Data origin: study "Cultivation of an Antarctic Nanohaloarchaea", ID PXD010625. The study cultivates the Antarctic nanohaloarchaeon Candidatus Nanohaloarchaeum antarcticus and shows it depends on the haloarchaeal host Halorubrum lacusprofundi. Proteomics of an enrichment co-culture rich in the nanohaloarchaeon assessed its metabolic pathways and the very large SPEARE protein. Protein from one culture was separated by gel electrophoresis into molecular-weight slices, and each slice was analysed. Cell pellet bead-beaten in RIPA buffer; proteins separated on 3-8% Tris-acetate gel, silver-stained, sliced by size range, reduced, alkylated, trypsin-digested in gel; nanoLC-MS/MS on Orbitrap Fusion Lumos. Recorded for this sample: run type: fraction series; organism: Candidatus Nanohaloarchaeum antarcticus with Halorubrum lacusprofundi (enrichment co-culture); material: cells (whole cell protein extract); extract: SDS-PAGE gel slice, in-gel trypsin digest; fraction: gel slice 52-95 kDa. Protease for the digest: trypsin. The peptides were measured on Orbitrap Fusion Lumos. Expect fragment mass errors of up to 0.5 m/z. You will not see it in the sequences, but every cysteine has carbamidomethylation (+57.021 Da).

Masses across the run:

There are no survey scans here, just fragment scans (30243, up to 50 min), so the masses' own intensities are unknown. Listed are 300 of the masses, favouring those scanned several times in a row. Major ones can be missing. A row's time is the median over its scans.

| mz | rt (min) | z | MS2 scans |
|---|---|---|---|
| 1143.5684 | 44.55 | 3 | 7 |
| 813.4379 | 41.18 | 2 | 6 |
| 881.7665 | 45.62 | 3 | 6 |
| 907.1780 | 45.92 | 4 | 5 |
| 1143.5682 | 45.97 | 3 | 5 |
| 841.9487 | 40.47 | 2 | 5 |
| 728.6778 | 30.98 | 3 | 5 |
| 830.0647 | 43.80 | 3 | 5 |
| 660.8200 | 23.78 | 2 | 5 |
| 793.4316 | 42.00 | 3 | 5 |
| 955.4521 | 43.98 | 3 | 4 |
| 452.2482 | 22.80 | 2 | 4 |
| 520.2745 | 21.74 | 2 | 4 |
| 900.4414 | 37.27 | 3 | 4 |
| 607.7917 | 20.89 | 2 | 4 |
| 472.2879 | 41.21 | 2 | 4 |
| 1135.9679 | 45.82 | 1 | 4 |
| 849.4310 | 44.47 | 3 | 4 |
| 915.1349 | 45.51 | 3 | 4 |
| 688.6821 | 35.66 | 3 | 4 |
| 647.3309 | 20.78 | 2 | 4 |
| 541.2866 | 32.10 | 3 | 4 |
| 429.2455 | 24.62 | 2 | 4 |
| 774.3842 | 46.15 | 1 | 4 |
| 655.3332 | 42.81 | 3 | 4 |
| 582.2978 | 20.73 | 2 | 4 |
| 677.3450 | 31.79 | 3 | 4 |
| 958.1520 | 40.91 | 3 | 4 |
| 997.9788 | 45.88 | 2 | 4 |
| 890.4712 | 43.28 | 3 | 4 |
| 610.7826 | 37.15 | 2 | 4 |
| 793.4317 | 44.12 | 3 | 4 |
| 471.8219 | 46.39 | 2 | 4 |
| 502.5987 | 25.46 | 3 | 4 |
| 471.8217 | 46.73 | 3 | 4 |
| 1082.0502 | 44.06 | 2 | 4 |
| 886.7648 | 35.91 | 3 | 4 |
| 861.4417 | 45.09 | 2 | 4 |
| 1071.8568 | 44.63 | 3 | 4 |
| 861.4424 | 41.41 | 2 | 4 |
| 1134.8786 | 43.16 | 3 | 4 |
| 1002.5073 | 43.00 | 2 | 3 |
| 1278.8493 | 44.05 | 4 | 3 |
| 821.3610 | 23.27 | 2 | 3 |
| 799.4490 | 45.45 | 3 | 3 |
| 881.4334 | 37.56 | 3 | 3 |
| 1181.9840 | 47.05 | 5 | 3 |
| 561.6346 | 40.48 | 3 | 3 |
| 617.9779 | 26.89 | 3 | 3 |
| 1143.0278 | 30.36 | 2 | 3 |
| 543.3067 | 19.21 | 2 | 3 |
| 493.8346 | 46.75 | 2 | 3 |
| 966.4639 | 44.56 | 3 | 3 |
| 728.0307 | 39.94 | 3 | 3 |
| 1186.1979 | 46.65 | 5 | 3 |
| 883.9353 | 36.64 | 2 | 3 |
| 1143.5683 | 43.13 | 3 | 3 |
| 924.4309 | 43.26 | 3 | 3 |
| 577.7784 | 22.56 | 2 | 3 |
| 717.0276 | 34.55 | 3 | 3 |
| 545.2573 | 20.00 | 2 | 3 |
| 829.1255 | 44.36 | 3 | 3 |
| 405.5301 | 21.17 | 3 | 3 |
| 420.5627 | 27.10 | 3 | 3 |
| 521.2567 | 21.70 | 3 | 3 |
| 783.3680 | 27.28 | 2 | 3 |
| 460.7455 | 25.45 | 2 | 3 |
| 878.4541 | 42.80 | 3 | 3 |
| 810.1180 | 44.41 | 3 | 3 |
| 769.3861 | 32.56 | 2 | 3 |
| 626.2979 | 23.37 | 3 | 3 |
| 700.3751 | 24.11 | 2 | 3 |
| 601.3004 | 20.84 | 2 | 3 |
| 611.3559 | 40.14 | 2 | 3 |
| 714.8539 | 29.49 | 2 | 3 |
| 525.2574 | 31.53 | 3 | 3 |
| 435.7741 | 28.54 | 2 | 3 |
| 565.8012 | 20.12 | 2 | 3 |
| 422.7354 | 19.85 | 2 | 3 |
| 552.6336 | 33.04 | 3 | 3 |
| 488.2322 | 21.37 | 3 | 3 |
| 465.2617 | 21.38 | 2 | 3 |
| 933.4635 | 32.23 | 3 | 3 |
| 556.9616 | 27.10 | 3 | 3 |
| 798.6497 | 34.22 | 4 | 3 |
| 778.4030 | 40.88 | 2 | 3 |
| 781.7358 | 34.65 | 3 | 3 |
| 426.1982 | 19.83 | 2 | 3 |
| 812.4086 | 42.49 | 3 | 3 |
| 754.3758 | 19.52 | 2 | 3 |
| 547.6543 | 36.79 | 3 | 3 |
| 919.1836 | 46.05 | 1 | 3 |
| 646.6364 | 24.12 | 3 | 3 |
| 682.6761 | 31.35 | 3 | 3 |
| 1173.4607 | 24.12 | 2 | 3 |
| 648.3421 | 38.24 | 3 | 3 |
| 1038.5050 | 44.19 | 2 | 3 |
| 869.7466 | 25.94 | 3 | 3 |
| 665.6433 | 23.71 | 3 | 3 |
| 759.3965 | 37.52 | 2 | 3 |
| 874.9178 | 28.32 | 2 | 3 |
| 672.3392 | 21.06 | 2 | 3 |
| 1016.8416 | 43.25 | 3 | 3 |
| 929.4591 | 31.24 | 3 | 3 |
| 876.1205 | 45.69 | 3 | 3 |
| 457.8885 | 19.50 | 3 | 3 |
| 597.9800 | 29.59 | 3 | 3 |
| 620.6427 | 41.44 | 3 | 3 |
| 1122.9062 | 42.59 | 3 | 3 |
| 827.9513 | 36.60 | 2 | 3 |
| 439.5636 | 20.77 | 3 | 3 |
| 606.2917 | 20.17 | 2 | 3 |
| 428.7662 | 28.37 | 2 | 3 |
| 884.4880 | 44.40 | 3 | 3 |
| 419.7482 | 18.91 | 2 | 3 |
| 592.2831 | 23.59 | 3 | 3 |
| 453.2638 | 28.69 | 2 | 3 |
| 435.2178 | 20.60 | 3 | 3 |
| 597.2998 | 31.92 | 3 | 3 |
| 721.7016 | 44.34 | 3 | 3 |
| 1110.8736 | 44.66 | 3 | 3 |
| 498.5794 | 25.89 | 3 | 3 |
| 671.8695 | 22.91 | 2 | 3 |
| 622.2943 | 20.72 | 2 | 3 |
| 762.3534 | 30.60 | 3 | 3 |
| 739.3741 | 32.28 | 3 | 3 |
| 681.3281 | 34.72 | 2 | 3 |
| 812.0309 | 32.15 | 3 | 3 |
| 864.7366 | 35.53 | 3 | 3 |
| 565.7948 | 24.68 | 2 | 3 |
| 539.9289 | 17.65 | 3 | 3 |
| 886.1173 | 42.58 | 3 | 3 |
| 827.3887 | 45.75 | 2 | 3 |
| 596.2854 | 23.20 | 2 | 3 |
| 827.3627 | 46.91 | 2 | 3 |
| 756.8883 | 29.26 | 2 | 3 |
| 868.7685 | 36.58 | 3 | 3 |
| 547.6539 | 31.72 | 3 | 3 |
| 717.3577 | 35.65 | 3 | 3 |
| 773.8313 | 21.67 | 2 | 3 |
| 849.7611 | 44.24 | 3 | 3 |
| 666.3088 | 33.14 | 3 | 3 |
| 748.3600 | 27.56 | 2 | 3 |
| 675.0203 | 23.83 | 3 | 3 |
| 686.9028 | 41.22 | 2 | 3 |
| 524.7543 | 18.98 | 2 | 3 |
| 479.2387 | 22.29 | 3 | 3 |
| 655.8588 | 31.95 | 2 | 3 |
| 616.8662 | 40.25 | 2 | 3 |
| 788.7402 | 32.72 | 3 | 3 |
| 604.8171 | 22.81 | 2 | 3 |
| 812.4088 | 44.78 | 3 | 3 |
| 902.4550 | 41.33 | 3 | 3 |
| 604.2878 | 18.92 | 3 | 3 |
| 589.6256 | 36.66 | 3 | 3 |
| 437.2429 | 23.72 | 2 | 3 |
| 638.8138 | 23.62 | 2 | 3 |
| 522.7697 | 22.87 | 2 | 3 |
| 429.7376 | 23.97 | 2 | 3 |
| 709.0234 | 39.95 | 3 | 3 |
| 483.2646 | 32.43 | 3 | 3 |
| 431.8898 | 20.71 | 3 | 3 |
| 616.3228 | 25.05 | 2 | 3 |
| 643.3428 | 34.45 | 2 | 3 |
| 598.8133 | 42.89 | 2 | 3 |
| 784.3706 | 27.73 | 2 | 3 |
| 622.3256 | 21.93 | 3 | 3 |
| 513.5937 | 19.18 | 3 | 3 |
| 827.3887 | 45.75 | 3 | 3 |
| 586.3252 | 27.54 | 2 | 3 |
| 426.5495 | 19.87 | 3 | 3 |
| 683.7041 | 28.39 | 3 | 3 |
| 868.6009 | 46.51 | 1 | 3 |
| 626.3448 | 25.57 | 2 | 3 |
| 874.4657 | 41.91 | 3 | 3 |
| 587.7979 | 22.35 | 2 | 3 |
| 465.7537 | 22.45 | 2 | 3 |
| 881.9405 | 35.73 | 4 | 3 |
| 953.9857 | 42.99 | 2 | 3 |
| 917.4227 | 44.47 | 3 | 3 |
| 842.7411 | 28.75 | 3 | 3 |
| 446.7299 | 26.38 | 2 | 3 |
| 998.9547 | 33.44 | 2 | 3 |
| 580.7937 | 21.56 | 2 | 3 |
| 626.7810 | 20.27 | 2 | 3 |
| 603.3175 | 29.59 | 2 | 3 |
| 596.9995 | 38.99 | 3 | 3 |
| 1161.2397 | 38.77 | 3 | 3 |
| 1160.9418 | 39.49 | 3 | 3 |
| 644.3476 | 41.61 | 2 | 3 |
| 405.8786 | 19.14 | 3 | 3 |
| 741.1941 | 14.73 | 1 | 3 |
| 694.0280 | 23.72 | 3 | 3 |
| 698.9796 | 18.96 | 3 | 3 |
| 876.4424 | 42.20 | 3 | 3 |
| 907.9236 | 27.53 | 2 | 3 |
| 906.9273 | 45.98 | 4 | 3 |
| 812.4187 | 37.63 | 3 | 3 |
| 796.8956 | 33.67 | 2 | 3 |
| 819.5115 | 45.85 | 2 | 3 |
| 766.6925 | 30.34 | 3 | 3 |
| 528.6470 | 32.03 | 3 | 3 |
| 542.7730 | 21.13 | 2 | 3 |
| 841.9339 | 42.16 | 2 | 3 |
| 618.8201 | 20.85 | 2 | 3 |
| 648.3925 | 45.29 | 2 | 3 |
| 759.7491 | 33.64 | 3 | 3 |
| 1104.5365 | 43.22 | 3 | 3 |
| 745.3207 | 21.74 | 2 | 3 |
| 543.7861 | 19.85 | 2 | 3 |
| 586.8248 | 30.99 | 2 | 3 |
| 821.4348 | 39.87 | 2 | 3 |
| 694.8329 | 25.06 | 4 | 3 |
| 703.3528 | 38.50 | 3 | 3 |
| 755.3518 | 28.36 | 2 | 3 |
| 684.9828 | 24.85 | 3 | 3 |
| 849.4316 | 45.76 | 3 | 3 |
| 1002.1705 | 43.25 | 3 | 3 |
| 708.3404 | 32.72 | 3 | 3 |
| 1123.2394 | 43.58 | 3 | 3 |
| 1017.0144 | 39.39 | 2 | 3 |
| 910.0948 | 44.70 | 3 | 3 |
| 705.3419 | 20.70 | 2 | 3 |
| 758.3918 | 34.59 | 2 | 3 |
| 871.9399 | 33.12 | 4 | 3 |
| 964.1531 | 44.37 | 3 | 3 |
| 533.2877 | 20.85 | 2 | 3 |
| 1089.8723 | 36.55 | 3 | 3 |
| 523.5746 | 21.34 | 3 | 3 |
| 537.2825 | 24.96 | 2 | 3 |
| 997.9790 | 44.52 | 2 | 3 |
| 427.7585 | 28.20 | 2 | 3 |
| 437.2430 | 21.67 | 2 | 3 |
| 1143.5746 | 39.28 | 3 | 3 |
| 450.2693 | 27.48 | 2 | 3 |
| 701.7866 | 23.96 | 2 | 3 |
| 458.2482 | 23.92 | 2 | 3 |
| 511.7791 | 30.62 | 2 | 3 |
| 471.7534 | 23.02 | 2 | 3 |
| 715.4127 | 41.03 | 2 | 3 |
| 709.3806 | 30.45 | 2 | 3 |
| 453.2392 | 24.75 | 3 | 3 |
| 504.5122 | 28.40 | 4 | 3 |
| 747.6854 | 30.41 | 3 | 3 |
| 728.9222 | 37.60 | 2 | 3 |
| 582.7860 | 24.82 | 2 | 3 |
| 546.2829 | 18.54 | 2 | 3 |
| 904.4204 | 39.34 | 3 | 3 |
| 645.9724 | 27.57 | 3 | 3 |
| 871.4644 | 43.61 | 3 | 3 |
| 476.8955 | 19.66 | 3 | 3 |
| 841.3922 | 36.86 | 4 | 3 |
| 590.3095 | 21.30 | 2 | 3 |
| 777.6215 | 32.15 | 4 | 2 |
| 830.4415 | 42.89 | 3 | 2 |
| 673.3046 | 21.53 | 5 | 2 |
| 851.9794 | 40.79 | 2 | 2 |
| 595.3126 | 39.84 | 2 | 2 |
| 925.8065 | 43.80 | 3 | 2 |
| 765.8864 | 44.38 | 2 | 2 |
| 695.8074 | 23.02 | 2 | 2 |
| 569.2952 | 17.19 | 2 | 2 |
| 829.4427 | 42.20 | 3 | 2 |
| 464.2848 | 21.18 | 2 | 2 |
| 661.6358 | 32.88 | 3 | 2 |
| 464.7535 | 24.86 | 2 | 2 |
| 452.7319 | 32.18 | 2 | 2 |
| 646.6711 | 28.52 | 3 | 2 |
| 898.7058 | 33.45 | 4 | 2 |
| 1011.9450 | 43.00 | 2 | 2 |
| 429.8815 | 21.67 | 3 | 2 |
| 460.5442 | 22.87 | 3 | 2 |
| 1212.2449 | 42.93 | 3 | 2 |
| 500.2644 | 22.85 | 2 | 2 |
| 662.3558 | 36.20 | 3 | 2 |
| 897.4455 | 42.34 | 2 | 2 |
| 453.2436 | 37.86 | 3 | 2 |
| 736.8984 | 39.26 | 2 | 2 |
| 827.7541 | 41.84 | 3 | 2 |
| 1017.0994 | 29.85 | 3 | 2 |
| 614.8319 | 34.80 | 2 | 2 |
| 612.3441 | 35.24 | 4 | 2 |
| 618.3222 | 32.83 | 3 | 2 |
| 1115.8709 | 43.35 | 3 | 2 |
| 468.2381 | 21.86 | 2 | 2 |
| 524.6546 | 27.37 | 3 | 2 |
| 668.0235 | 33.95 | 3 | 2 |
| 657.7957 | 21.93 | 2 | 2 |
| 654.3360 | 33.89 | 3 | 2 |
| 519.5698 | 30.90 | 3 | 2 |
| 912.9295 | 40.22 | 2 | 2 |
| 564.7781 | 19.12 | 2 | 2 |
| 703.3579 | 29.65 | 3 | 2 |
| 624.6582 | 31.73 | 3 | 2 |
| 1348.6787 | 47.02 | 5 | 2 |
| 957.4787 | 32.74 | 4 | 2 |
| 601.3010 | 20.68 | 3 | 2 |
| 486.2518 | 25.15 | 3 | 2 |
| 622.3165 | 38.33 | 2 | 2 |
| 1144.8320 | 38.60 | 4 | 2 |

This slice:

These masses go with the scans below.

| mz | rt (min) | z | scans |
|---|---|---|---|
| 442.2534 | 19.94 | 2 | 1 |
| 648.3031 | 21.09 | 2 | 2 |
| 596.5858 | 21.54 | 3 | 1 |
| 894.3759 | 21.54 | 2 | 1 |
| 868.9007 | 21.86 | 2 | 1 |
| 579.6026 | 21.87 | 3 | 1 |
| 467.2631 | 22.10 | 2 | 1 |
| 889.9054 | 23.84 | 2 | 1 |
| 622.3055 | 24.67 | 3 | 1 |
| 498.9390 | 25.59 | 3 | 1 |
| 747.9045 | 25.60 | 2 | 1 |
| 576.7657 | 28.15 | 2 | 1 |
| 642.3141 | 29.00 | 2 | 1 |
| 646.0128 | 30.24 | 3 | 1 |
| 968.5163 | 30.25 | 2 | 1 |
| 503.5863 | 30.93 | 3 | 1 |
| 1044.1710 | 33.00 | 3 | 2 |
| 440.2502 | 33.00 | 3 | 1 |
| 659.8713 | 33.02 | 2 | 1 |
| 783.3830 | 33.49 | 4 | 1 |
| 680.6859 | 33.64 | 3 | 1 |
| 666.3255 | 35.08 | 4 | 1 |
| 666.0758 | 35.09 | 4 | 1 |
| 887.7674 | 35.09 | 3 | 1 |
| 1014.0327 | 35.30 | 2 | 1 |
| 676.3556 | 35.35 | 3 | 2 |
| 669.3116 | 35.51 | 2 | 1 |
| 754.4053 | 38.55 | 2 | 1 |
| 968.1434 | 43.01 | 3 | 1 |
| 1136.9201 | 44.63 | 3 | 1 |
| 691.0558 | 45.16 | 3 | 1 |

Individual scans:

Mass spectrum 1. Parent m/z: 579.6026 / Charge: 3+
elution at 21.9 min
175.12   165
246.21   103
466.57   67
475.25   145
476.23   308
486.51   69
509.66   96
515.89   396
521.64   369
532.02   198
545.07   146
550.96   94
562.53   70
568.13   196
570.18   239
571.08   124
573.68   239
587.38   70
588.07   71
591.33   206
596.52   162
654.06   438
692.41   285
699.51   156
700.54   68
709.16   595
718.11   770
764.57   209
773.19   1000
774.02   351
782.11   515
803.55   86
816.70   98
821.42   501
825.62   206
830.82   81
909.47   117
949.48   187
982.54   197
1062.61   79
Ion assignments:
y2 +AR 246.21
y4 +TE 476.23
y5 +D 591.33
y6 +T 692.41
y7 +E 821.42
y8 +K 949.48
y8 2+ 475.25
y9 +L 1062.61
y9 2+ 532.02
y10 2+ +E 596.52
y11 2+ +D 654.06
y12 2+ +Q 718.11
y13 3+ +Q 521.64
y14 2+ +S 825.62
y14 3+ 550.96
y10-H2O 2+ 587.38
y10-NH3 2+ 588.07
y1 or b2 175.12
y13 2+ or b14 2+ 782.11
Putative peptide: SSQQDELKETDTEAR
Match probability: 99%

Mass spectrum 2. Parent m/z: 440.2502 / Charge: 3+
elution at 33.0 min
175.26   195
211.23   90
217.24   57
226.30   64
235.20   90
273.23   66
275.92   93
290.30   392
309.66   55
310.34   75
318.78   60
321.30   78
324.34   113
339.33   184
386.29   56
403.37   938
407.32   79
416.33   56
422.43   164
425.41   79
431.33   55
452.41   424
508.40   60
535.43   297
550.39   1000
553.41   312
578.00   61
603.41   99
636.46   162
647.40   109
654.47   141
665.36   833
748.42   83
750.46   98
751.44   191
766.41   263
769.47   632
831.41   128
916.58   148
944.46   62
Ion assignments:
y1 +R 175.26
y2 +D 290.30
y3 +L 403.37
y4 +F 550.39
y4 2+ 275.92
y5 +D 665.36
y6 +T 766.41
b2 +KP 226.30
b3 +L 339.33
b4 +L 452.41
b5 +T 553.41
b6 +T 654.47
b7 +D 769.47
b8 +F 916.58
y2-NH3 273.23
y3-NH3 386.29
y5-H2O 647.40
y5-H2O 2+ 324.34
y6-H2O 748.42
y7-H2O 2+ 425.41
b3-H2O 321.30
b5-H2O 535.43
b6-H2O 636.46
b6-H2O 2+ 318.78
b7-H2O 751.44
Putative peptide: KPLLTTDFLDR
Match probability: 99%

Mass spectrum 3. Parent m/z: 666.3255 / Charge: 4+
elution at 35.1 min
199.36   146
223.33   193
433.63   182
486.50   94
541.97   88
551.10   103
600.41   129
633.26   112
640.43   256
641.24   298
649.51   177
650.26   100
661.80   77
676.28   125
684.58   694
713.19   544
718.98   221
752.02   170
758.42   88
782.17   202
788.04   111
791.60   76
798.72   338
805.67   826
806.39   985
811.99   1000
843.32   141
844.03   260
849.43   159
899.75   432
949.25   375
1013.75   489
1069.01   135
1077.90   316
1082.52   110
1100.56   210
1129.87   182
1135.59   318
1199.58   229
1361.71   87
Ion assignments:
y7 806.39
y13 2+ 798.72
y15 2+ +SD 899.75
y15 3+ 600.41
y16 2+ +V 949.25
y16 3+ 633.26
y17 2+ +E 1013.75
y17 3+ 676.28
y18 2+ +Q 1077.90
y18 3+ 718.98
y19 3+ +V 752.02
b14 2+ 782.17
y18-NH3 2+ or y18-H2O 2+ 1069.01
parent-H2O 4+ 661.80
Putative peptide: SYGTVQEVSDVLREEYGEYKPGR isolated at M+1
Match probability: 90%

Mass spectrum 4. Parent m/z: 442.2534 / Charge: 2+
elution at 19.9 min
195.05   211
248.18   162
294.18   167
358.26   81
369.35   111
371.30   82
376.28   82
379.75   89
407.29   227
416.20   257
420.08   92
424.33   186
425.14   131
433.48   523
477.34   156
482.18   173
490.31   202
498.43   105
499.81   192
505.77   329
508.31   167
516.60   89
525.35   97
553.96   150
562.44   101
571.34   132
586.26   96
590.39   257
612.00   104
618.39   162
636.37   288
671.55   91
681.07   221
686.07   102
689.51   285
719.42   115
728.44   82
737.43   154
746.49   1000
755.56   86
Ion assignments:
y2 +TK 248.18
y3 +Q 376.28
y4 +T 477.34
y5 +L 590.39
y6 +V 689.51
y7 +G 746.49
b2 +HG 195.05
b3 +V 294.18
b4 +L 407.29
b5 +T 508.31
b6 +Q 636.37
b7 +T 737.43
y3-H2O 358.26
y7-H2O 728.44
b5-H2O 490.31
b6-H2O 618.39
b7-H2O 719.42
parent-H2O 2+ 433.48
Putative peptide: HGVLTQTK
Match probability: 99%

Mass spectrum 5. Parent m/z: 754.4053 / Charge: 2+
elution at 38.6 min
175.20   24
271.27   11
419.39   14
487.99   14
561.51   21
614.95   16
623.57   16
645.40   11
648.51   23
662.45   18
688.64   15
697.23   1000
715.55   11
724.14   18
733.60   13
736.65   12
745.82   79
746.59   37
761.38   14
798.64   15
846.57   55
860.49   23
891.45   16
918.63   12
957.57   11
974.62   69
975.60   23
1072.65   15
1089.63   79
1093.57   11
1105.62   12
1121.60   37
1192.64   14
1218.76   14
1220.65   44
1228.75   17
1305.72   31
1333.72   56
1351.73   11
Ion assignments:
y1 +R 175.20
y5 648.51
y7 +VV 846.57
y9 +NE 1089.63
y11 2+ +FR 697.23
b6 761.38
b7 +V 860.49
b8 +N 974.62
b9 +F 1121.60
b9 2+ 561.51
b10 +V 1220.65
b11 +L 1333.72
a11 1305.72
Putative peptide: DFRNEVVNFVLR
Match probability: 99%

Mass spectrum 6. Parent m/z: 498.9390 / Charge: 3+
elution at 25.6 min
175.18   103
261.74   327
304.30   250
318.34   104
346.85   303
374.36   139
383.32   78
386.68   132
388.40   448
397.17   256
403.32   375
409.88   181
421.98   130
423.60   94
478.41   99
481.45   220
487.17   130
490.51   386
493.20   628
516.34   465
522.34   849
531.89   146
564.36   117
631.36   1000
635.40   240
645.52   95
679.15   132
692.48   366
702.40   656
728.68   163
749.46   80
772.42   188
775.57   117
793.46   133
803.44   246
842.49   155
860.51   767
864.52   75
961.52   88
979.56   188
Ion assignments:
y1 +R 175.18
y2 +E 304.30
y3 +V 403.32
y4 +L 516.34
y5 +D 631.36
y6 +A 702.40
y7 +T 803.44
y8 +G 860.51
y9 2+ +I 487.17
b4 522.34
b4 2+ 261.74
b5 +I 635.40
b5 2+ 318.34
b6 +G 692.48
b6 2+ 346.85
b7 +T 793.46
b7 2+ 397.17
b8 +A 864.52
b9 +D 979.56
b9 2+ 490.51
y8-H2O 842.49
y8-H2O 2+ 421.98
y9-H2O 2+ 478.41
b7-H2O 2+ 388.40
b9-H2O 961.52
b9-H2O 2+ 481.45
parent-H2O 3+ 493.20
Putative peptide: IRHDIGTADLVER
Match probability: 99%

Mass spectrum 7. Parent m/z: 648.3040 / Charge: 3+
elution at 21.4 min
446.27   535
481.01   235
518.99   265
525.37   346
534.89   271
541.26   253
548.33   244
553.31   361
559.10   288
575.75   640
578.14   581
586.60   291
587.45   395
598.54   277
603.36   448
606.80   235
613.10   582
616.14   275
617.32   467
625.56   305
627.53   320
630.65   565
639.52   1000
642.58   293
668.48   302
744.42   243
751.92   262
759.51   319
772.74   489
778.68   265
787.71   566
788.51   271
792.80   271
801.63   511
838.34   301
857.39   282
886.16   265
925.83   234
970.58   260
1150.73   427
Ion assignments: -
Putative peptide: no peptide assigned

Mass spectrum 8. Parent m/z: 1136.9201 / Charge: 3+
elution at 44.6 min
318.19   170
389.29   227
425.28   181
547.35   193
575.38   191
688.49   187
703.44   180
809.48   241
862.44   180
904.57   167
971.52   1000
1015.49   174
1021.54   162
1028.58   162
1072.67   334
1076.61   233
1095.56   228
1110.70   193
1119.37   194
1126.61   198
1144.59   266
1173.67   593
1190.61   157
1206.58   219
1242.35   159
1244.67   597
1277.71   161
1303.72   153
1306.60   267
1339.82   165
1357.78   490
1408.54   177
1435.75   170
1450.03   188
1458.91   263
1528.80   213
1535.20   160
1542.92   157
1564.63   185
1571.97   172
Ion assignments:
y3 +TLR 389.29
y5 +DA 575.38
y6 +L 688.49
y9 +PAD 971.52
y10 +T 1072.67
y11 +T 1173.67
y12 +A 1244.67
y13 +I 1357.78
y15 +DV 1571.97
b10 1015.49
b11 +E 1144.59
b15 1528.80
b26 2+ 1303.72
y13-H2O 1339.82
b11-H2O 1126.61
Putative peptide: VVAFVDDPATEPATDPLVDVIATTPADLDATLR
Match probability: 90%

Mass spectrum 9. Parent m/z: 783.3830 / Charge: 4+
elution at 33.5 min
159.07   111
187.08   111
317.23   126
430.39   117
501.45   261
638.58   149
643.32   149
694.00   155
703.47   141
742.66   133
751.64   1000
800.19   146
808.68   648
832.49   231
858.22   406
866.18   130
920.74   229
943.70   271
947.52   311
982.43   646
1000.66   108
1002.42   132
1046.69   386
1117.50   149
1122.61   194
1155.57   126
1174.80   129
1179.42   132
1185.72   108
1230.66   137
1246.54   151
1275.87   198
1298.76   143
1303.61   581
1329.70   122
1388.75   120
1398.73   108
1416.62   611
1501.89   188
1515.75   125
Ion assignments:
y3 +LGK 317.23
y4 +L 430.39
y7 +SSV 703.47
y8 +E 832.49
y9 +D 947.52
y10 +V 1046.69
y11 +K 1174.80
y12 +T 1275.87
y12 2+ 638.58
y14 +PE 1501.89
y14 2+ 751.64
y14 3+ 501.45
y15 2+ +N 808.68
y16 2+ +V 858.22
y19 2+ +DGL 1000.66
y21 2+ +DE 1122.61
y22 2+ +L 1179.42
y24 3+ +TH 866.18
y27 3+ +DAY 982.43
b2 +GE 187.08
b9 1002.42
b11 +ED 1246.54
b12 +G 1303.61
b13 +L 1416.62
b14 +V 1515.75
a2 or y3 2+ 159.07
b26-H2O 2+ or b13-H2O 1398.73
Putative peptide: GEDAYTHLDEDGLVNPETKVDESSVLLGK
Match probability: 99%

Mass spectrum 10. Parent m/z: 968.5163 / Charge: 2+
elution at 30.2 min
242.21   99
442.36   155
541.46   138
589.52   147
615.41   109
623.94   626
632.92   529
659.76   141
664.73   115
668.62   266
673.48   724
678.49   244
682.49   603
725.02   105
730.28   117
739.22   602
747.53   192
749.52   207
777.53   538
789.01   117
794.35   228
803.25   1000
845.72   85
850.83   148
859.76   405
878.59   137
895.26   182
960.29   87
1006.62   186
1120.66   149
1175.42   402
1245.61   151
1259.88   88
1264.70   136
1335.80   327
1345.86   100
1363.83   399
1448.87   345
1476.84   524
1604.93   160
Ion assignments:
b4 442.36
b5 +V 541.46
b6 +H 678.49
b7 +V 777.53
b8 +T 878.59
b9 +Q 1006.62
b10 +N 1120.66
b11 2+ +G 589.52
b12 +S 1264.70
b12 2+ 632.92
b13 +V 1363.83
b13 2+ 682.49
b14 +I 1476.84
b15 +Q 1604.93
b15 2+ 803.25
b16 2+ +L 859.76
b17 2+ +A 895.26
b13-H2O 1345.86
a7 749.52
b14 2+ or y14-H2O 2+ 739.22
Putative peptide: LGRDVHVTQNGSVIQLAE
Match probability: 99%

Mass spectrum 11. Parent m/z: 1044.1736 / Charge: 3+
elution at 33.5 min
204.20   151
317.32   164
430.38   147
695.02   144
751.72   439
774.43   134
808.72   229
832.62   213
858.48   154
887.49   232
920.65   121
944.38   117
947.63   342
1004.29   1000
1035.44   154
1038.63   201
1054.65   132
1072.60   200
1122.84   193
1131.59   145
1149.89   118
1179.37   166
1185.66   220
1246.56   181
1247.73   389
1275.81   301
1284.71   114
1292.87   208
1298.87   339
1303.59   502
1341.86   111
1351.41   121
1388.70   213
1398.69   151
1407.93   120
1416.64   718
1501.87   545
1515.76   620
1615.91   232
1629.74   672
The same neutral mass as scan 9, at another charge and at about the same time. Shared peaks include that scan's y8, y9, y12, y14, y14 2+, y15 2+, y21 2+ and y22 2+.
Ion assignments:
y2 +GK 204.20
y3 +L 317.32
y4 +L 430.38
y8 832.62
y9 +D 947.63
y12 +TKV 1275.81
y14 +PE 1501.87
y14 2+ 751.72
y15 +N 1615.91
y15 2+ 808.72
y21 2+ 1122.84
y22 2+ +L 1179.37
y23 2+ +H 1247.73
b7 774.43
b8 +L 887.49
b10 +DE 1131.59
b11 +D 1246.56
b12 +G 1303.59
b13 +L 1416.64
b14 +V 1515.76
b15 +N 1629.74
b21 2+ 1149.89
b25 2+ 1351.41
b26 2+ +L 1407.93
b24-H2O 2+ 1292.87
a13 1388.70
b13-H2O or b26-H2O 2+ 1398.69
parent-H2O 3+ 1038.63
Putative peptide: GEDAYTHLDEDGLVNPETKVDESSVLLGK
Match probability: 99%

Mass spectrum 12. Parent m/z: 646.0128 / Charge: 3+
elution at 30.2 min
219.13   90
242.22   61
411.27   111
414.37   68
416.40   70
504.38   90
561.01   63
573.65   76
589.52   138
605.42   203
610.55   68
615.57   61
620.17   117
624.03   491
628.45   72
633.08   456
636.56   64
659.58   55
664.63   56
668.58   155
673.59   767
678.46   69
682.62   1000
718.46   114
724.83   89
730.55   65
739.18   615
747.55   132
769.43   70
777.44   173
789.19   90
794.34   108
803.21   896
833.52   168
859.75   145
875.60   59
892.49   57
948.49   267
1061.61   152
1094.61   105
Same neutral mass as scan 10, at another charge and at about the same time. The peaks in common include that scan's b6, b7, b12 2+, b13 2+, b15 2+ and b16 2+.
Ion assignments:
y2 +AE 219.13
b6 678.46
b7 +V 777.44
b10 2+ +TQN 561.01
b12 2+ +GS 633.08
b13 2+ +V 682.62
b14 2+ +I 739.18
b15 2+ +Q 803.21
b16 2+ +L 859.75
b12-H2O 2+ 624.03
b13-H2O 2+ 673.59
a4 414.37
b11 2+ or y16 3+ 589.52
b15-H2O 2+ or b15-NH3 2+ 794.34
Putative peptide: LGRDVHVTQNGSVIQLAE
Match probability: 99%

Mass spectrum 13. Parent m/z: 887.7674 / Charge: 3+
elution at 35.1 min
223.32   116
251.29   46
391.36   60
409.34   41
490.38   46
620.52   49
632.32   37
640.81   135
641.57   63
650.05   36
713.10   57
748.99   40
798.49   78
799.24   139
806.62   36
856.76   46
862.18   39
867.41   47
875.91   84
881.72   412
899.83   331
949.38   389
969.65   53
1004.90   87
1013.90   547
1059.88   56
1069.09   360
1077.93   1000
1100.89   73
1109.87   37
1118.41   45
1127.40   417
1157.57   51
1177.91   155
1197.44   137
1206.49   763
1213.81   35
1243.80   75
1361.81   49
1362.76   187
Ion assignments:
y5 620.52
y7 +GE 806.62
y8 +Y 969.65
y12 2+ 748.99
y13 2+ +V 798.49
y15 2+ +SD 899.83
y16 2+ +V 949.38
y17 2+ +E 1013.90
y18 2+ +Q 1077.93
y19 2+ +V 1127.40
y20 2+ +T 1177.91
y21 2+ +G 1206.49
b2 +SY 251.29
b4 +GT 409.34
a2 223.32
y17-H2O 2+ or y17-NH3 2+ 1004.90
y21-H2O 2+ or y21-NH3 2+ 1197.44
parent-H2O 3+ 881.72
Putative peptide: SYGTVQEVSDVLREEYGEYKPGR
Match probability: 99%

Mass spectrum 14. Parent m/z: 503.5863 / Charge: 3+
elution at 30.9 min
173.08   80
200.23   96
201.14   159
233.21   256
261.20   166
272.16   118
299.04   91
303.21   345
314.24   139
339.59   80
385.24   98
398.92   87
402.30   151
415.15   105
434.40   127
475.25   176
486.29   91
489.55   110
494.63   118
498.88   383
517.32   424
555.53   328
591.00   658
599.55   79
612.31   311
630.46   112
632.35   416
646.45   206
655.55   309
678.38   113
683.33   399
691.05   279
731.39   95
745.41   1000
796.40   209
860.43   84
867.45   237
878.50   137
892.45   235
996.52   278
Ion assignments:
y2 +QR 303.21
y4 +GD 475.25
y5 +H 612.31
y6 +A 683.33
y7 +I 796.40
y7 2+ 398.92
y8 +A 867.45
y8 2+ 434.40
y9 +E 996.52
y9 2+ 498.88
y10 2+ +I 555.53
y11 2+ +A 591.00
y12 2+ +E 655.55
y13 2+ +A 691.05
b3 +GAA 200.23
y12-H2O 2+ 646.45
Putative peptide: GAAEAIEAIAHGDQR
Match probability: 99%

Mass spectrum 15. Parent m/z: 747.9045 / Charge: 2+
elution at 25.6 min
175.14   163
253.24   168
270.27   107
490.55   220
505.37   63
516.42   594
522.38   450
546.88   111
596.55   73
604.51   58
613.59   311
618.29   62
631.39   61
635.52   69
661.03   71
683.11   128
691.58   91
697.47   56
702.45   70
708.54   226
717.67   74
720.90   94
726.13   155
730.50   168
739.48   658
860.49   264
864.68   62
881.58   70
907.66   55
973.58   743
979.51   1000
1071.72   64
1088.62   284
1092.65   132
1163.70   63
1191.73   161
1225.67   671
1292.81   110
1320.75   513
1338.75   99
The same neutral mass as scan 6, in a different charge state and at about the same time. The peaks in common include that scan's b8, b9, b9 2+, y1, y4, y5, y6 and y8.
Ion assignments:
y1 +R 175.14
y4 +LVE 516.42
y5 +D 631.39
y6 +A 702.45
y8 +GT 860.49
y9 +I 973.58
y10 +D 1088.62
y11 +H 1225.67
y11 2+ 613.59
y12 2+ +R 691.58
b2 +IR 270.27
b4 +HD 522.38
b5 +I 635.52
b8 +GTA 864.68
b9 +D 979.51
b9 2+ 490.55
b10 +L 1092.65
b10 2+ 546.88
b11 +V 1191.73
b11 2+ 596.55
b12 +E 1320.75
b12 2+ 661.03
y10-NH3 1071.72
y11-H2O 2+ 604.51
b2-NH3 253.24
b4-NH3 505.37
b5-NH3 618.29
a11 1163.70
a12 1292.81
Putative peptide: IRHDIGTADLVER
Match probability: 99%

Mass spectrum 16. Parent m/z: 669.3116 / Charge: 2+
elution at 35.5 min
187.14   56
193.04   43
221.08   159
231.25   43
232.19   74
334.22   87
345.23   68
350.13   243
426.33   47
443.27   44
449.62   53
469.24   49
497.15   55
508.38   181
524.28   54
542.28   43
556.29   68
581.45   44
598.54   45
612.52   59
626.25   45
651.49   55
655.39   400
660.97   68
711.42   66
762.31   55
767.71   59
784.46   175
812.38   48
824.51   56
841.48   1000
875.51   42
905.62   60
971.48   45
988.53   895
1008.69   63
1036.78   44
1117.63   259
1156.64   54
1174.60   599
Ion assignments:
y2 +GR 232.19
y3 +I 345.23
y4 +Y 508.38
y5 +F 655.39
y6 +E 784.46
y7 +G 841.48
y8 +F 988.53
y9 +E 1117.63
y10 +G 1174.60
b2 +YG 221.08
b3 +E 350.13
b4 +F 497.15
y7-NH3 824.51
y8-NH3 971.48
y10-H2O 1156.64
b7-H2O 812.38
a2 193.04
a4 469.24
Putative peptide: YGEFGEFYIGR
Match probability: 99%

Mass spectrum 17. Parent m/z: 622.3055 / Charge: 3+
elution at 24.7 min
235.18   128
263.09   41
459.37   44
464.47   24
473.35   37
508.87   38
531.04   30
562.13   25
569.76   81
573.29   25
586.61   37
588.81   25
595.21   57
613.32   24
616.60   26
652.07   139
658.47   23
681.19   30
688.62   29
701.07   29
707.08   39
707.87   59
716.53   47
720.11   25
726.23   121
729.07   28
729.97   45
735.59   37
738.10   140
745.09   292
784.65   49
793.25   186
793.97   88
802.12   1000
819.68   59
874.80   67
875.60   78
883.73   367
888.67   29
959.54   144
Ion assignments:
y3 +RRK 459.37
y7 2+ 473.35
y8 2+ +D 531.04
y9 2+ +E 595.21
y10 2+ +L 652.07
y11 2+ +E 716.53
y12 2+ +G 745.09
y13 2+ +N 802.12
y14 2+ +Y 883.73
b2 +VY 263.09
a2 235.18
y13-H2O 2+ or y13-NH3 2+ 793.25
Putative peptide: VYNGELEDEEIDRRK
Match probability: 99%

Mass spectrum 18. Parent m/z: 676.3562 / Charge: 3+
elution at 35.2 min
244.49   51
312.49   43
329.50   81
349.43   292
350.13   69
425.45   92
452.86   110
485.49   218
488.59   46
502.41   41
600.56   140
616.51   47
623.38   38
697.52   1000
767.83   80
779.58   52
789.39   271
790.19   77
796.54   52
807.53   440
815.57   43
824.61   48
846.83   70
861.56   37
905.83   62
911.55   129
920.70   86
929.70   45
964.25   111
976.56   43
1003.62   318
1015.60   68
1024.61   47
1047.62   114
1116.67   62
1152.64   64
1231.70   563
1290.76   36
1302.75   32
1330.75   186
Ion assignments:
y5 485.49
y6 +D 600.56
y7 +P 697.52
y7 2+ 349.43
y8 +V 796.54
y9 +D 911.55
y10 +L 1024.61
b8 807.53
b9 2+ +P 452.86
b10 +V 1003.62
b10 2+ 502.41
b11 +L 1116.67
b12 +D 1231.70
b12 2+ 616.51
b13 +V 1330.75
b8-H2O 789.39
b8-H2O isotope 790.19
Putative peptide: ALADAHDLPVLDVPDGVPGR
Match probability: 90%

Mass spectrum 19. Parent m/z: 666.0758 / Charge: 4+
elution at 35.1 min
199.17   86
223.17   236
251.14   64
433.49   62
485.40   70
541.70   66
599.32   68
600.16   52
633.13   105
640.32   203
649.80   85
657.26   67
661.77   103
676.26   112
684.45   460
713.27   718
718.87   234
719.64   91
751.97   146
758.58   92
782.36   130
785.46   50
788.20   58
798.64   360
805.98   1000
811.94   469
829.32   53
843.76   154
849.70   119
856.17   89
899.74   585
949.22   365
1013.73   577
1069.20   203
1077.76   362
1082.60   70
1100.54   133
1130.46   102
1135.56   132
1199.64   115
The same neutral mass as scan 13, in a different charge state and at about the same time. The peaks in common include that scan's b2, y13 2+, y15 2+, y16 2+, y17 2+ and y18 2+.
Ion assignments:
y8 2+ 485.40
y13 2+ 798.64
y14 2+ +D 856.17
y15 2+ +S 899.74
y16 2+ +V 949.22
y16 3+ 633.13
y17 2+ +E 1013.73
y17 3+ 676.26
y18 2+ +Q 1077.76
y18 3+ 718.87
y19 3+ +V 751.97
y20 3+ +T 785.46
b2 +SY 251.14
b14 2+ 782.36
a2 223.17
parent-H2O 4+ 661.77
Putative peptide: SYGTVQEVSDVLREEYGEYKPGR
Match probability: 99%

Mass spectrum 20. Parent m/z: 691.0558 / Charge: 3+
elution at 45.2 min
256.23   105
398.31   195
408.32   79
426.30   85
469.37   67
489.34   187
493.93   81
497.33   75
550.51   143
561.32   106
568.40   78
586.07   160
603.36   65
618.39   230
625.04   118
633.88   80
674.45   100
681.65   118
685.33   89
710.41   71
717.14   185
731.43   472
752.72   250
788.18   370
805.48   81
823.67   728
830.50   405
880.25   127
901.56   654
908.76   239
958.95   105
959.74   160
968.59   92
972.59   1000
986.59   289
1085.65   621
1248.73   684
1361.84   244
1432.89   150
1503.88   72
Ion assignments:
y4 489.34
y5 +E 618.39
y6 +L 731.43
y7 +V 830.50
y8 +A 901.56
y9 +A 972.59
y10 +I 1085.65
y11 +Y 1248.73
y11 2+ 625.04
y12 +L 1361.84
y12 2+ 681.65
y13 +A 1432.89
y13 2+ 717.14
y14 +A 1503.88
y14 2+ 752.72
y15 2+ +A 788.18
y16 2+ +A 823.67
y17 2+ +I 880.25
y18 2+ +G 908.76
y19 2+ +T 958.95
b3 +GPT 256.23
b5 +GI 426.30
b6 +A 497.33
b7 +A 568.40
b9 +AA 710.41
b11 +LY 986.59
b11 2+ 493.93
b12 2+ +I 550.51
b13 2+ +A 586.07
y19-H2O 3+ 633.88
b5-H2O 408.32
b10-H2O 805.48
b11-H2O 968.59
a5 398.31
a6 469.37
parent-H2O 3+ 685.33
Putative peptide: GPTGIAAAALYIAAVLEGEKR
Match probability: 99%

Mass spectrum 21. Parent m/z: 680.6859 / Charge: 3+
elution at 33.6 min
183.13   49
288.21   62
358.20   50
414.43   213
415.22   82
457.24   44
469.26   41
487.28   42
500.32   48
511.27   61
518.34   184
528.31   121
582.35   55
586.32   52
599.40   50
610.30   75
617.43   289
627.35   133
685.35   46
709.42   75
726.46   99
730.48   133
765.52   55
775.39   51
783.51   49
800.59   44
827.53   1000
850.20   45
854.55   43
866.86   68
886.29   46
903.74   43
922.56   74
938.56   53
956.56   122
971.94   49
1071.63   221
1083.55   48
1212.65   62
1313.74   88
Ion assignments:
y2 +IR 288.21
y4 +TE 518.34
y5 +V 617.43
y6 +I 730.48
y7 +P 827.53
y7 2+ 414.43
y8 +E 956.56
y9 +D 1071.63
y12 +GGQ 1313.74
b5 528.31
b6 +V 627.35
b7 +V 726.46
b8 +G 783.51
b11 +GQD 1083.55
b12 +E 1212.65
y8-H2O 938.56
b5-NH3 511.27
b6-NH3 610.30
b7-NH3 709.42
b8-H2O 765.52
Putative peptide: NGDQIVVGGQDEPIVTEIR isolated at M+1
Match probability: 99%

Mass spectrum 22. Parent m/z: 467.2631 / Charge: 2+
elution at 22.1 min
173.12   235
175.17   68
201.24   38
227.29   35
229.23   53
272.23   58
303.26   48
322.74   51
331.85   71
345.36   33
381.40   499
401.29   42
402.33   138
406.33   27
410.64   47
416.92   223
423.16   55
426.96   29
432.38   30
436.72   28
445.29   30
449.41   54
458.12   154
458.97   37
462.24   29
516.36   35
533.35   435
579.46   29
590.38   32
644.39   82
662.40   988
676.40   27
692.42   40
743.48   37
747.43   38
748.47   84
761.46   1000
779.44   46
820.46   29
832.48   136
Ion assignments:
y1 +R 175.17
y2 +K 303.26
y3 +V 402.33
y4 +M 533.35
y5 +E 662.40
y5 2+ 331.85
y6 +V 761.46
y6 2+ 381.40
y7 +A 832.48
y7 2+ 416.92
b2 +TA 173.12
b3 +V 272.23
b4 +E 401.29
y4-NH3 516.36
y5-H2O 644.39
y6-H2O 743.48
parent-H2O 2+ 458.12
Putative peptide: TAVEMVKR
Match probability: 99%

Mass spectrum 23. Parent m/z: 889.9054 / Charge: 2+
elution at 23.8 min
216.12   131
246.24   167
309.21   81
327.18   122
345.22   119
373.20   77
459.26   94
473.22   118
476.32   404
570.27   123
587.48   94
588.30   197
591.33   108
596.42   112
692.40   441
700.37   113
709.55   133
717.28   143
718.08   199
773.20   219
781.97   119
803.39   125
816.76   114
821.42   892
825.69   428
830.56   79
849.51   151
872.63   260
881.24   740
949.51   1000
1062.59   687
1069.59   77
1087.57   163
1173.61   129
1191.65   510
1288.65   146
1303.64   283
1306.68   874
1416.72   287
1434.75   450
Compared with scan 1, the neutral mass is about 42.01 Da heavier. Recurring here: that scan's y5, y6, y7, y8, y9, y10 2+, y12 2+ and y14 2+.
Ion assignments:
y2 +AR 246.24
y4 +TE 476.32
y5 +D 591.33
y6 +T 692.40
y7 +E 821.42
y8 +K 949.51
y9 +L 1062.59
y10 +E 1191.65
y10 2+ 596.42
y11 +D 1306.68
y12 +Q 1434.75
y12 2+ 718.08
y13 2+ +Q 781.97
y14 2+ +S 825.69
b3 +(ac)-SSQ 345.22
b4 +Q 473.22
b5 +D 588.30
b6 +E 717.28
b7 +L 830.56
b9 +KE 1087.57
b11 +TD 1303.64
y4-NH3 459.26
y7-H2O 803.39
y10-H2O 1173.61
y10-H2O 2+ 587.48
y11-H2O 1288.65
y12-H2O 1416.72
b3-H2O 327.18
b5-H2O 570.27
b6-NH3 700.37
b9-H2O 1069.59
parent-H2O 2+ 881.24
Putative peptide: (ac)-SSQQDELKETDTEAR
Match probability: 99%

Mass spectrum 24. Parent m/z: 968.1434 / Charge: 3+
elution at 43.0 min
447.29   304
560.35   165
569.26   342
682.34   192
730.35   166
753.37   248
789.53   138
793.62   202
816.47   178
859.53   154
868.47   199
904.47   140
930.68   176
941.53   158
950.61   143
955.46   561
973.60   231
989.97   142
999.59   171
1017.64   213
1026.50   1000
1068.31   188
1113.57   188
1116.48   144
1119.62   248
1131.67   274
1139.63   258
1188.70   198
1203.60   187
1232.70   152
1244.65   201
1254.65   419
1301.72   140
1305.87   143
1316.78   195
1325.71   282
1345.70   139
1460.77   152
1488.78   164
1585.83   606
Ion assignments:
y4 569.26
y5 +L 682.34
y6 +A 753.37
y7 +D 868.47
y8 +S 955.46
y9 +A 1026.50
y10 +I 1139.63
y11 +D 1254.65
y12 +A 1325.71
y13 +Y 1488.78
y14 +P 1585.83
y14 2+ 793.62
b11 1017.64
b14 +LGE 1316.78
b11-H2O 999.59
b12-NH3 1113.57
Putative peptide: AISAFATAGQVLGEPYADIASDALSFCR isolated at M+1
Match probability: 90%

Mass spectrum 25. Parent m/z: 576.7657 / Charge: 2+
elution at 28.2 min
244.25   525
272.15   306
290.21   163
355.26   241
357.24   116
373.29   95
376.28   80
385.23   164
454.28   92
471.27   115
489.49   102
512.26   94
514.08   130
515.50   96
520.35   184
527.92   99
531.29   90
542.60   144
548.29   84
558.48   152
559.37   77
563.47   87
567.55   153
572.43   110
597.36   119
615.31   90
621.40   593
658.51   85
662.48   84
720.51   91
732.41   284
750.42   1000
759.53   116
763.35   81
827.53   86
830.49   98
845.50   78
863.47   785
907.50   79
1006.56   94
Ion assignments:
y2 +PK 244.25
y3 +E 373.29
y4 +F 520.35
y5 +T 621.40
y6 +E 750.42
y7 +I 863.47
y8 2+ +C 512.26
b2 +EC 290.21
y3-H2O 355.26
y6-H2O 732.41
y7-H2O 845.50
b2-H2O 272.15
b3-H2O 385.23
b5-H2O 615.31
b8 or y8-NH3 1006.56
Putative peptide: ECIETFEPK
Match probability: 99%

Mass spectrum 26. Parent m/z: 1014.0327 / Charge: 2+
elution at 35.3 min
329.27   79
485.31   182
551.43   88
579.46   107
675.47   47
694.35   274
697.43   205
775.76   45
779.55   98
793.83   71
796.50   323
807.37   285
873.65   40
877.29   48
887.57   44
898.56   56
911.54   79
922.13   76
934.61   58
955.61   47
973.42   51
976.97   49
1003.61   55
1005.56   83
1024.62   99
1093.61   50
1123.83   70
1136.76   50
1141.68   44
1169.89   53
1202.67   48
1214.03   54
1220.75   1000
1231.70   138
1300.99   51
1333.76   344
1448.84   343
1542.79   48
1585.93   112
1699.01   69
Same neutral mass as scan 18, at another charge and at about the same time. Shared peaks include that scan's b8, b10, b12, y5, y7, y8, y9 and y10.
Ion assignments:
y3 +PGR 329.27
y5 +GV 485.31
y7 +PD 697.43
y8 +V 796.50
y9 +D 911.54
y10 +L 1024.62
y12 +PV 1220.75
y13 +L 1333.76
y14 +D 1448.84
y15 +H 1585.93
y18 2+ +ADA 922.13
b6 579.46
b7 +D 694.35
b8 +L 807.37
b10 +PV 1003.61
b12 +LD 1231.70
b15 +VPD 1542.79
b17 +GV 1699.01
b18 2+ +P 898.56
y12-H2O 1202.67
b9-NH3 887.57
a6 551.43
a8 or y8-NH3 779.55
Putative peptide: ALADAHDLPVLDVPDGVPGR
Match probability: 99%

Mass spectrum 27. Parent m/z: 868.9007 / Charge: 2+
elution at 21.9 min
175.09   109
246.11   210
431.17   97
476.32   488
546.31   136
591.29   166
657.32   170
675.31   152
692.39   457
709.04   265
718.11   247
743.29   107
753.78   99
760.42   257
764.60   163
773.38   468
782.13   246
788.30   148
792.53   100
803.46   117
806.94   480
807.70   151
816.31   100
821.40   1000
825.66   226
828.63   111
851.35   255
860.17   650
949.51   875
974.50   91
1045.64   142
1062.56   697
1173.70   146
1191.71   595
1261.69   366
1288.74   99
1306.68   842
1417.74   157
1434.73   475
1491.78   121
The same neutral mass as scan 1, in a different charge state and at about the same time. Recurring here: that scan's y4, y5, y6, y7, y8, y9, y12 2+ and y14 2+.
Ion assignments:
y2 +AR 246.11
y4 +TE 476.32
y5 +D 591.29
y6 +T 692.39
y7 +E 821.40
y8 +K 949.51
y9 +L 1062.56
y10 +E 1191.71
y11 +D 1306.68
y12 +Q 1434.73
y12 2+ 718.11
y14 2+ +SQ 825.66
b4 431.17
b5 +D 546.31
b6 +E 675.31
b7 +L 788.30
b11 1261.69
b13 +TE 1491.78
y7-H2O 803.46
y10-H2O 1173.70
y11-H2O 1288.74
y12-NH3 1417.74
y12-H2O 2+ 709.04
b6-H2O 657.32
a7 760.42
b2 or y1 175.09
y13 2+ or b14 2+ 782.13
b9 or y9-NH3 1045.64
parent-H2O 2+ 860.17
Putative peptide: SSQQDELKETDTEAR
Match probability: 99%

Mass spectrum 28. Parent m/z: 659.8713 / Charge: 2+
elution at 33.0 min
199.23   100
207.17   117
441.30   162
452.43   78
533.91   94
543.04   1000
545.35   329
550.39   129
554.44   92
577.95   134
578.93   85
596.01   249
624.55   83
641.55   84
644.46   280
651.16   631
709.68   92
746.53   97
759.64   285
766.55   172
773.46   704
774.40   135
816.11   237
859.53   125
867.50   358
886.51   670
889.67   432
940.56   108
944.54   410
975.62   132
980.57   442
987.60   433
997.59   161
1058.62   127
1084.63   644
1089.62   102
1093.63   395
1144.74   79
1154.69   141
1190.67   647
Same neutral mass as scan 2, in a different charge state and at about the same time. Recurring here: that scan's b4, y4 and y6.
Ion assignments:
y4 550.39
y6 +TD 766.55
y7 +T 867.50
y8 +L 980.57
y9 +L 1093.63
y10 +P 1190.67
y10 2+ 596.01
b4 452.43
b10 1144.74
parent-H2O 2+ 651.16
Putative peptide: KPLLTTDFLDR
Match probability: 99%

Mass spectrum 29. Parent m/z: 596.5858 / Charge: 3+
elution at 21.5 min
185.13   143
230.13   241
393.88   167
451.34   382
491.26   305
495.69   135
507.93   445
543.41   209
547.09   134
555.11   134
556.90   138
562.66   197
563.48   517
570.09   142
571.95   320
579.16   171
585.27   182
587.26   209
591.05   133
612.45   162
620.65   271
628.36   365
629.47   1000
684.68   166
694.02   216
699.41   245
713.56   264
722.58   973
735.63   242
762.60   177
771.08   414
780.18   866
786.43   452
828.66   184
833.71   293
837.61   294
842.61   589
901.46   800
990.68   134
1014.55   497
Ion assignments:
y4 491.26
y5 +H 628.36
y6 +A 699.41
y7 +S 786.43
y7 2+ 393.88
y8 +D 901.46
y8 2+ 451.34
y9 +L 1014.55
y9 2+ 507.93
y10 2+ +Q 571.95
y11 2+ +D 629.47
y12 2+ +E 694.02
y13 2+ +G 722.58
y14 2+ +D 780.18
y15 2+ +D 837.61
b2 +ND 230.13
y13-H2O 2+ 713.56
Putative peptide: NDDGEDQLDSAHTTNR
Match probability: 99%

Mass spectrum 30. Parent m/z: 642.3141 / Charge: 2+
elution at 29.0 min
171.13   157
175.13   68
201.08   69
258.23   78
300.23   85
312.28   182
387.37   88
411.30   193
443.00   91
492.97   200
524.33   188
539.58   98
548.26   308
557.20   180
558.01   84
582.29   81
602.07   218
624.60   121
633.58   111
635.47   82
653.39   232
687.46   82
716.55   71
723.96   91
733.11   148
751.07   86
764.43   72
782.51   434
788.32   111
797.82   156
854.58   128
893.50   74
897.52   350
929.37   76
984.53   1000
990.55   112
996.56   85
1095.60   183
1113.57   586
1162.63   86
Ion assignments:
y1 +R 175.13
y2 +H 312.28
y3 +V 411.30
y4 +I 524.33
y5 +E 653.39
y6 +E 782.51
y7 +D 897.52
y8 +S 984.53
y8 2+ 492.97
y9 +E 1113.57
b2 +GL 171.13
b3 +E 300.23
b4 +S 387.37
y5-H2O 635.47
y6-H2O 764.43
y9-H2O 1095.60
y9-H2O 2+ 548.26
parent-H2O 2+ 633.58
Putative peptide: GLESDEEIVHR
Match probability: 99%

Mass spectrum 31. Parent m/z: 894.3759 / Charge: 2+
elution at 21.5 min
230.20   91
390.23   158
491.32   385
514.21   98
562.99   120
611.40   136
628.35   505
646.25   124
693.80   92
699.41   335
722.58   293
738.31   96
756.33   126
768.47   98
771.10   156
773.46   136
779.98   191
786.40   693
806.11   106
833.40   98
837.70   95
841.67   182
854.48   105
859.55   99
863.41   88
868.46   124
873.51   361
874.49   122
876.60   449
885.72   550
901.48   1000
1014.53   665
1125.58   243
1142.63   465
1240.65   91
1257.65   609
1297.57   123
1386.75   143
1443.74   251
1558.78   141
Same neutral mass as scan 29, at another charge and at about the same time. The peaks in common include that scan's y6, y7, y8, y9, y12 2+, y13 2+, y14 2+ and y15 2+.
Ion assignments:
y3 +TNR 390.23
y4 +T 491.32
y5 +H 628.35
y6 +A 699.41
y7 +S 786.40
y8 +D 901.48
y9 +L 1014.53
y10 +Q 1142.63
y11 +D 1257.65
y12 +E 1386.75
y12 2+ 693.80
y13 +G 1443.74
y13 2+ 722.58
y14 +D 1558.78
y14 2+ 779.98
y15 2+ +D 837.70
b2 +ND 230.20
b6 646.25
b12 1297.57
y5-NH3 611.40
y7-H2O 768.47
y10-NH3 1125.58
y10-H2O 2+ 562.99
y11-NH3 1240.65
y14-H2O 2+ 771.10
b5-NH3 514.21
b7-H2O 756.33
parent-H2O 2+ 885.72
Putative peptide: NDDGEDQLDSAHTTNR
Match probability: 99%

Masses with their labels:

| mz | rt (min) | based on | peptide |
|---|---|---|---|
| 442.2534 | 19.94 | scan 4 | HGVLTQTK |
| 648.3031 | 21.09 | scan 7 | unknown |
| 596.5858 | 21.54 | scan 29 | NDDGEDQLDSAHTTNR |
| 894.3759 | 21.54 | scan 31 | NDDGEDQLDSAHTTNR |
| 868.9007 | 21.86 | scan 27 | SSQQDELKETDTEAR |
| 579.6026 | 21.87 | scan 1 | SSQQDELKETDTEAR |
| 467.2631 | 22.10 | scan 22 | TAVEMVKR |
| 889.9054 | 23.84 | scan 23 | (ac)-SSQQDELKETDTEAR |
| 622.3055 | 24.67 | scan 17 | VYNGELEDEEIDRRK |
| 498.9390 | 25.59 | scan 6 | IRHDIGTADLVER |
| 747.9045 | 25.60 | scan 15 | IRHDIGTADLVER |
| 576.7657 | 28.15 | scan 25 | ECIETFEPK |
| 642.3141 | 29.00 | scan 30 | GLESDEEIVHR |
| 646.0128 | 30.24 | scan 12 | LGRDVHVTQNGSVIQLAE |
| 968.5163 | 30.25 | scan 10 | LGRDVHVTQNGSVIQLAE |
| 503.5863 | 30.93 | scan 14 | GAAEAIEAIAHGDQR |
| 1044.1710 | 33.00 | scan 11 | GEDAYTHLDEDGLVNPETKVDESSVLLGK |
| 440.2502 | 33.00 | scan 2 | KPLLTTDFLDR |
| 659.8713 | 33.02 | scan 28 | KPLLTTDFLDR |
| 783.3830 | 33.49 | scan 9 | GEDAYTHLDEDGLVNPETKVDESSVLLGK |
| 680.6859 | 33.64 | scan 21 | NGDQIVVGGQDEPIVTEIR isolated at M+1 |
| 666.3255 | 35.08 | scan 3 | SYGTVQEVSDVLREEYGEYKPGR isolated at M+1 |
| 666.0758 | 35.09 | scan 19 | SYGTVQEVSDVLREEYGEYKPGR |
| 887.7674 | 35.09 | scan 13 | SYGTVQEVSDVLREEYGEYKPGR |
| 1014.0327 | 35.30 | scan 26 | ALADAHDLPVLDVPDGVPGR |
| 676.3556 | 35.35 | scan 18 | ALADAHDLPVLDVPDGVPGR |
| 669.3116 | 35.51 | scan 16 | YGEFGEFYIGR |
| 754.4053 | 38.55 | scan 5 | DFRNEVVNFVLR |
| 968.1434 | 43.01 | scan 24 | AISAFATAGQVLGEPYADIASDALSFCR isolated at M+1 |
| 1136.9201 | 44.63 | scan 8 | VVAFVDDPATEPATDPLVDVIATTPADLDATLR |
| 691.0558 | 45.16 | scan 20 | GPTGIAAAALYIAAVLEGEKR |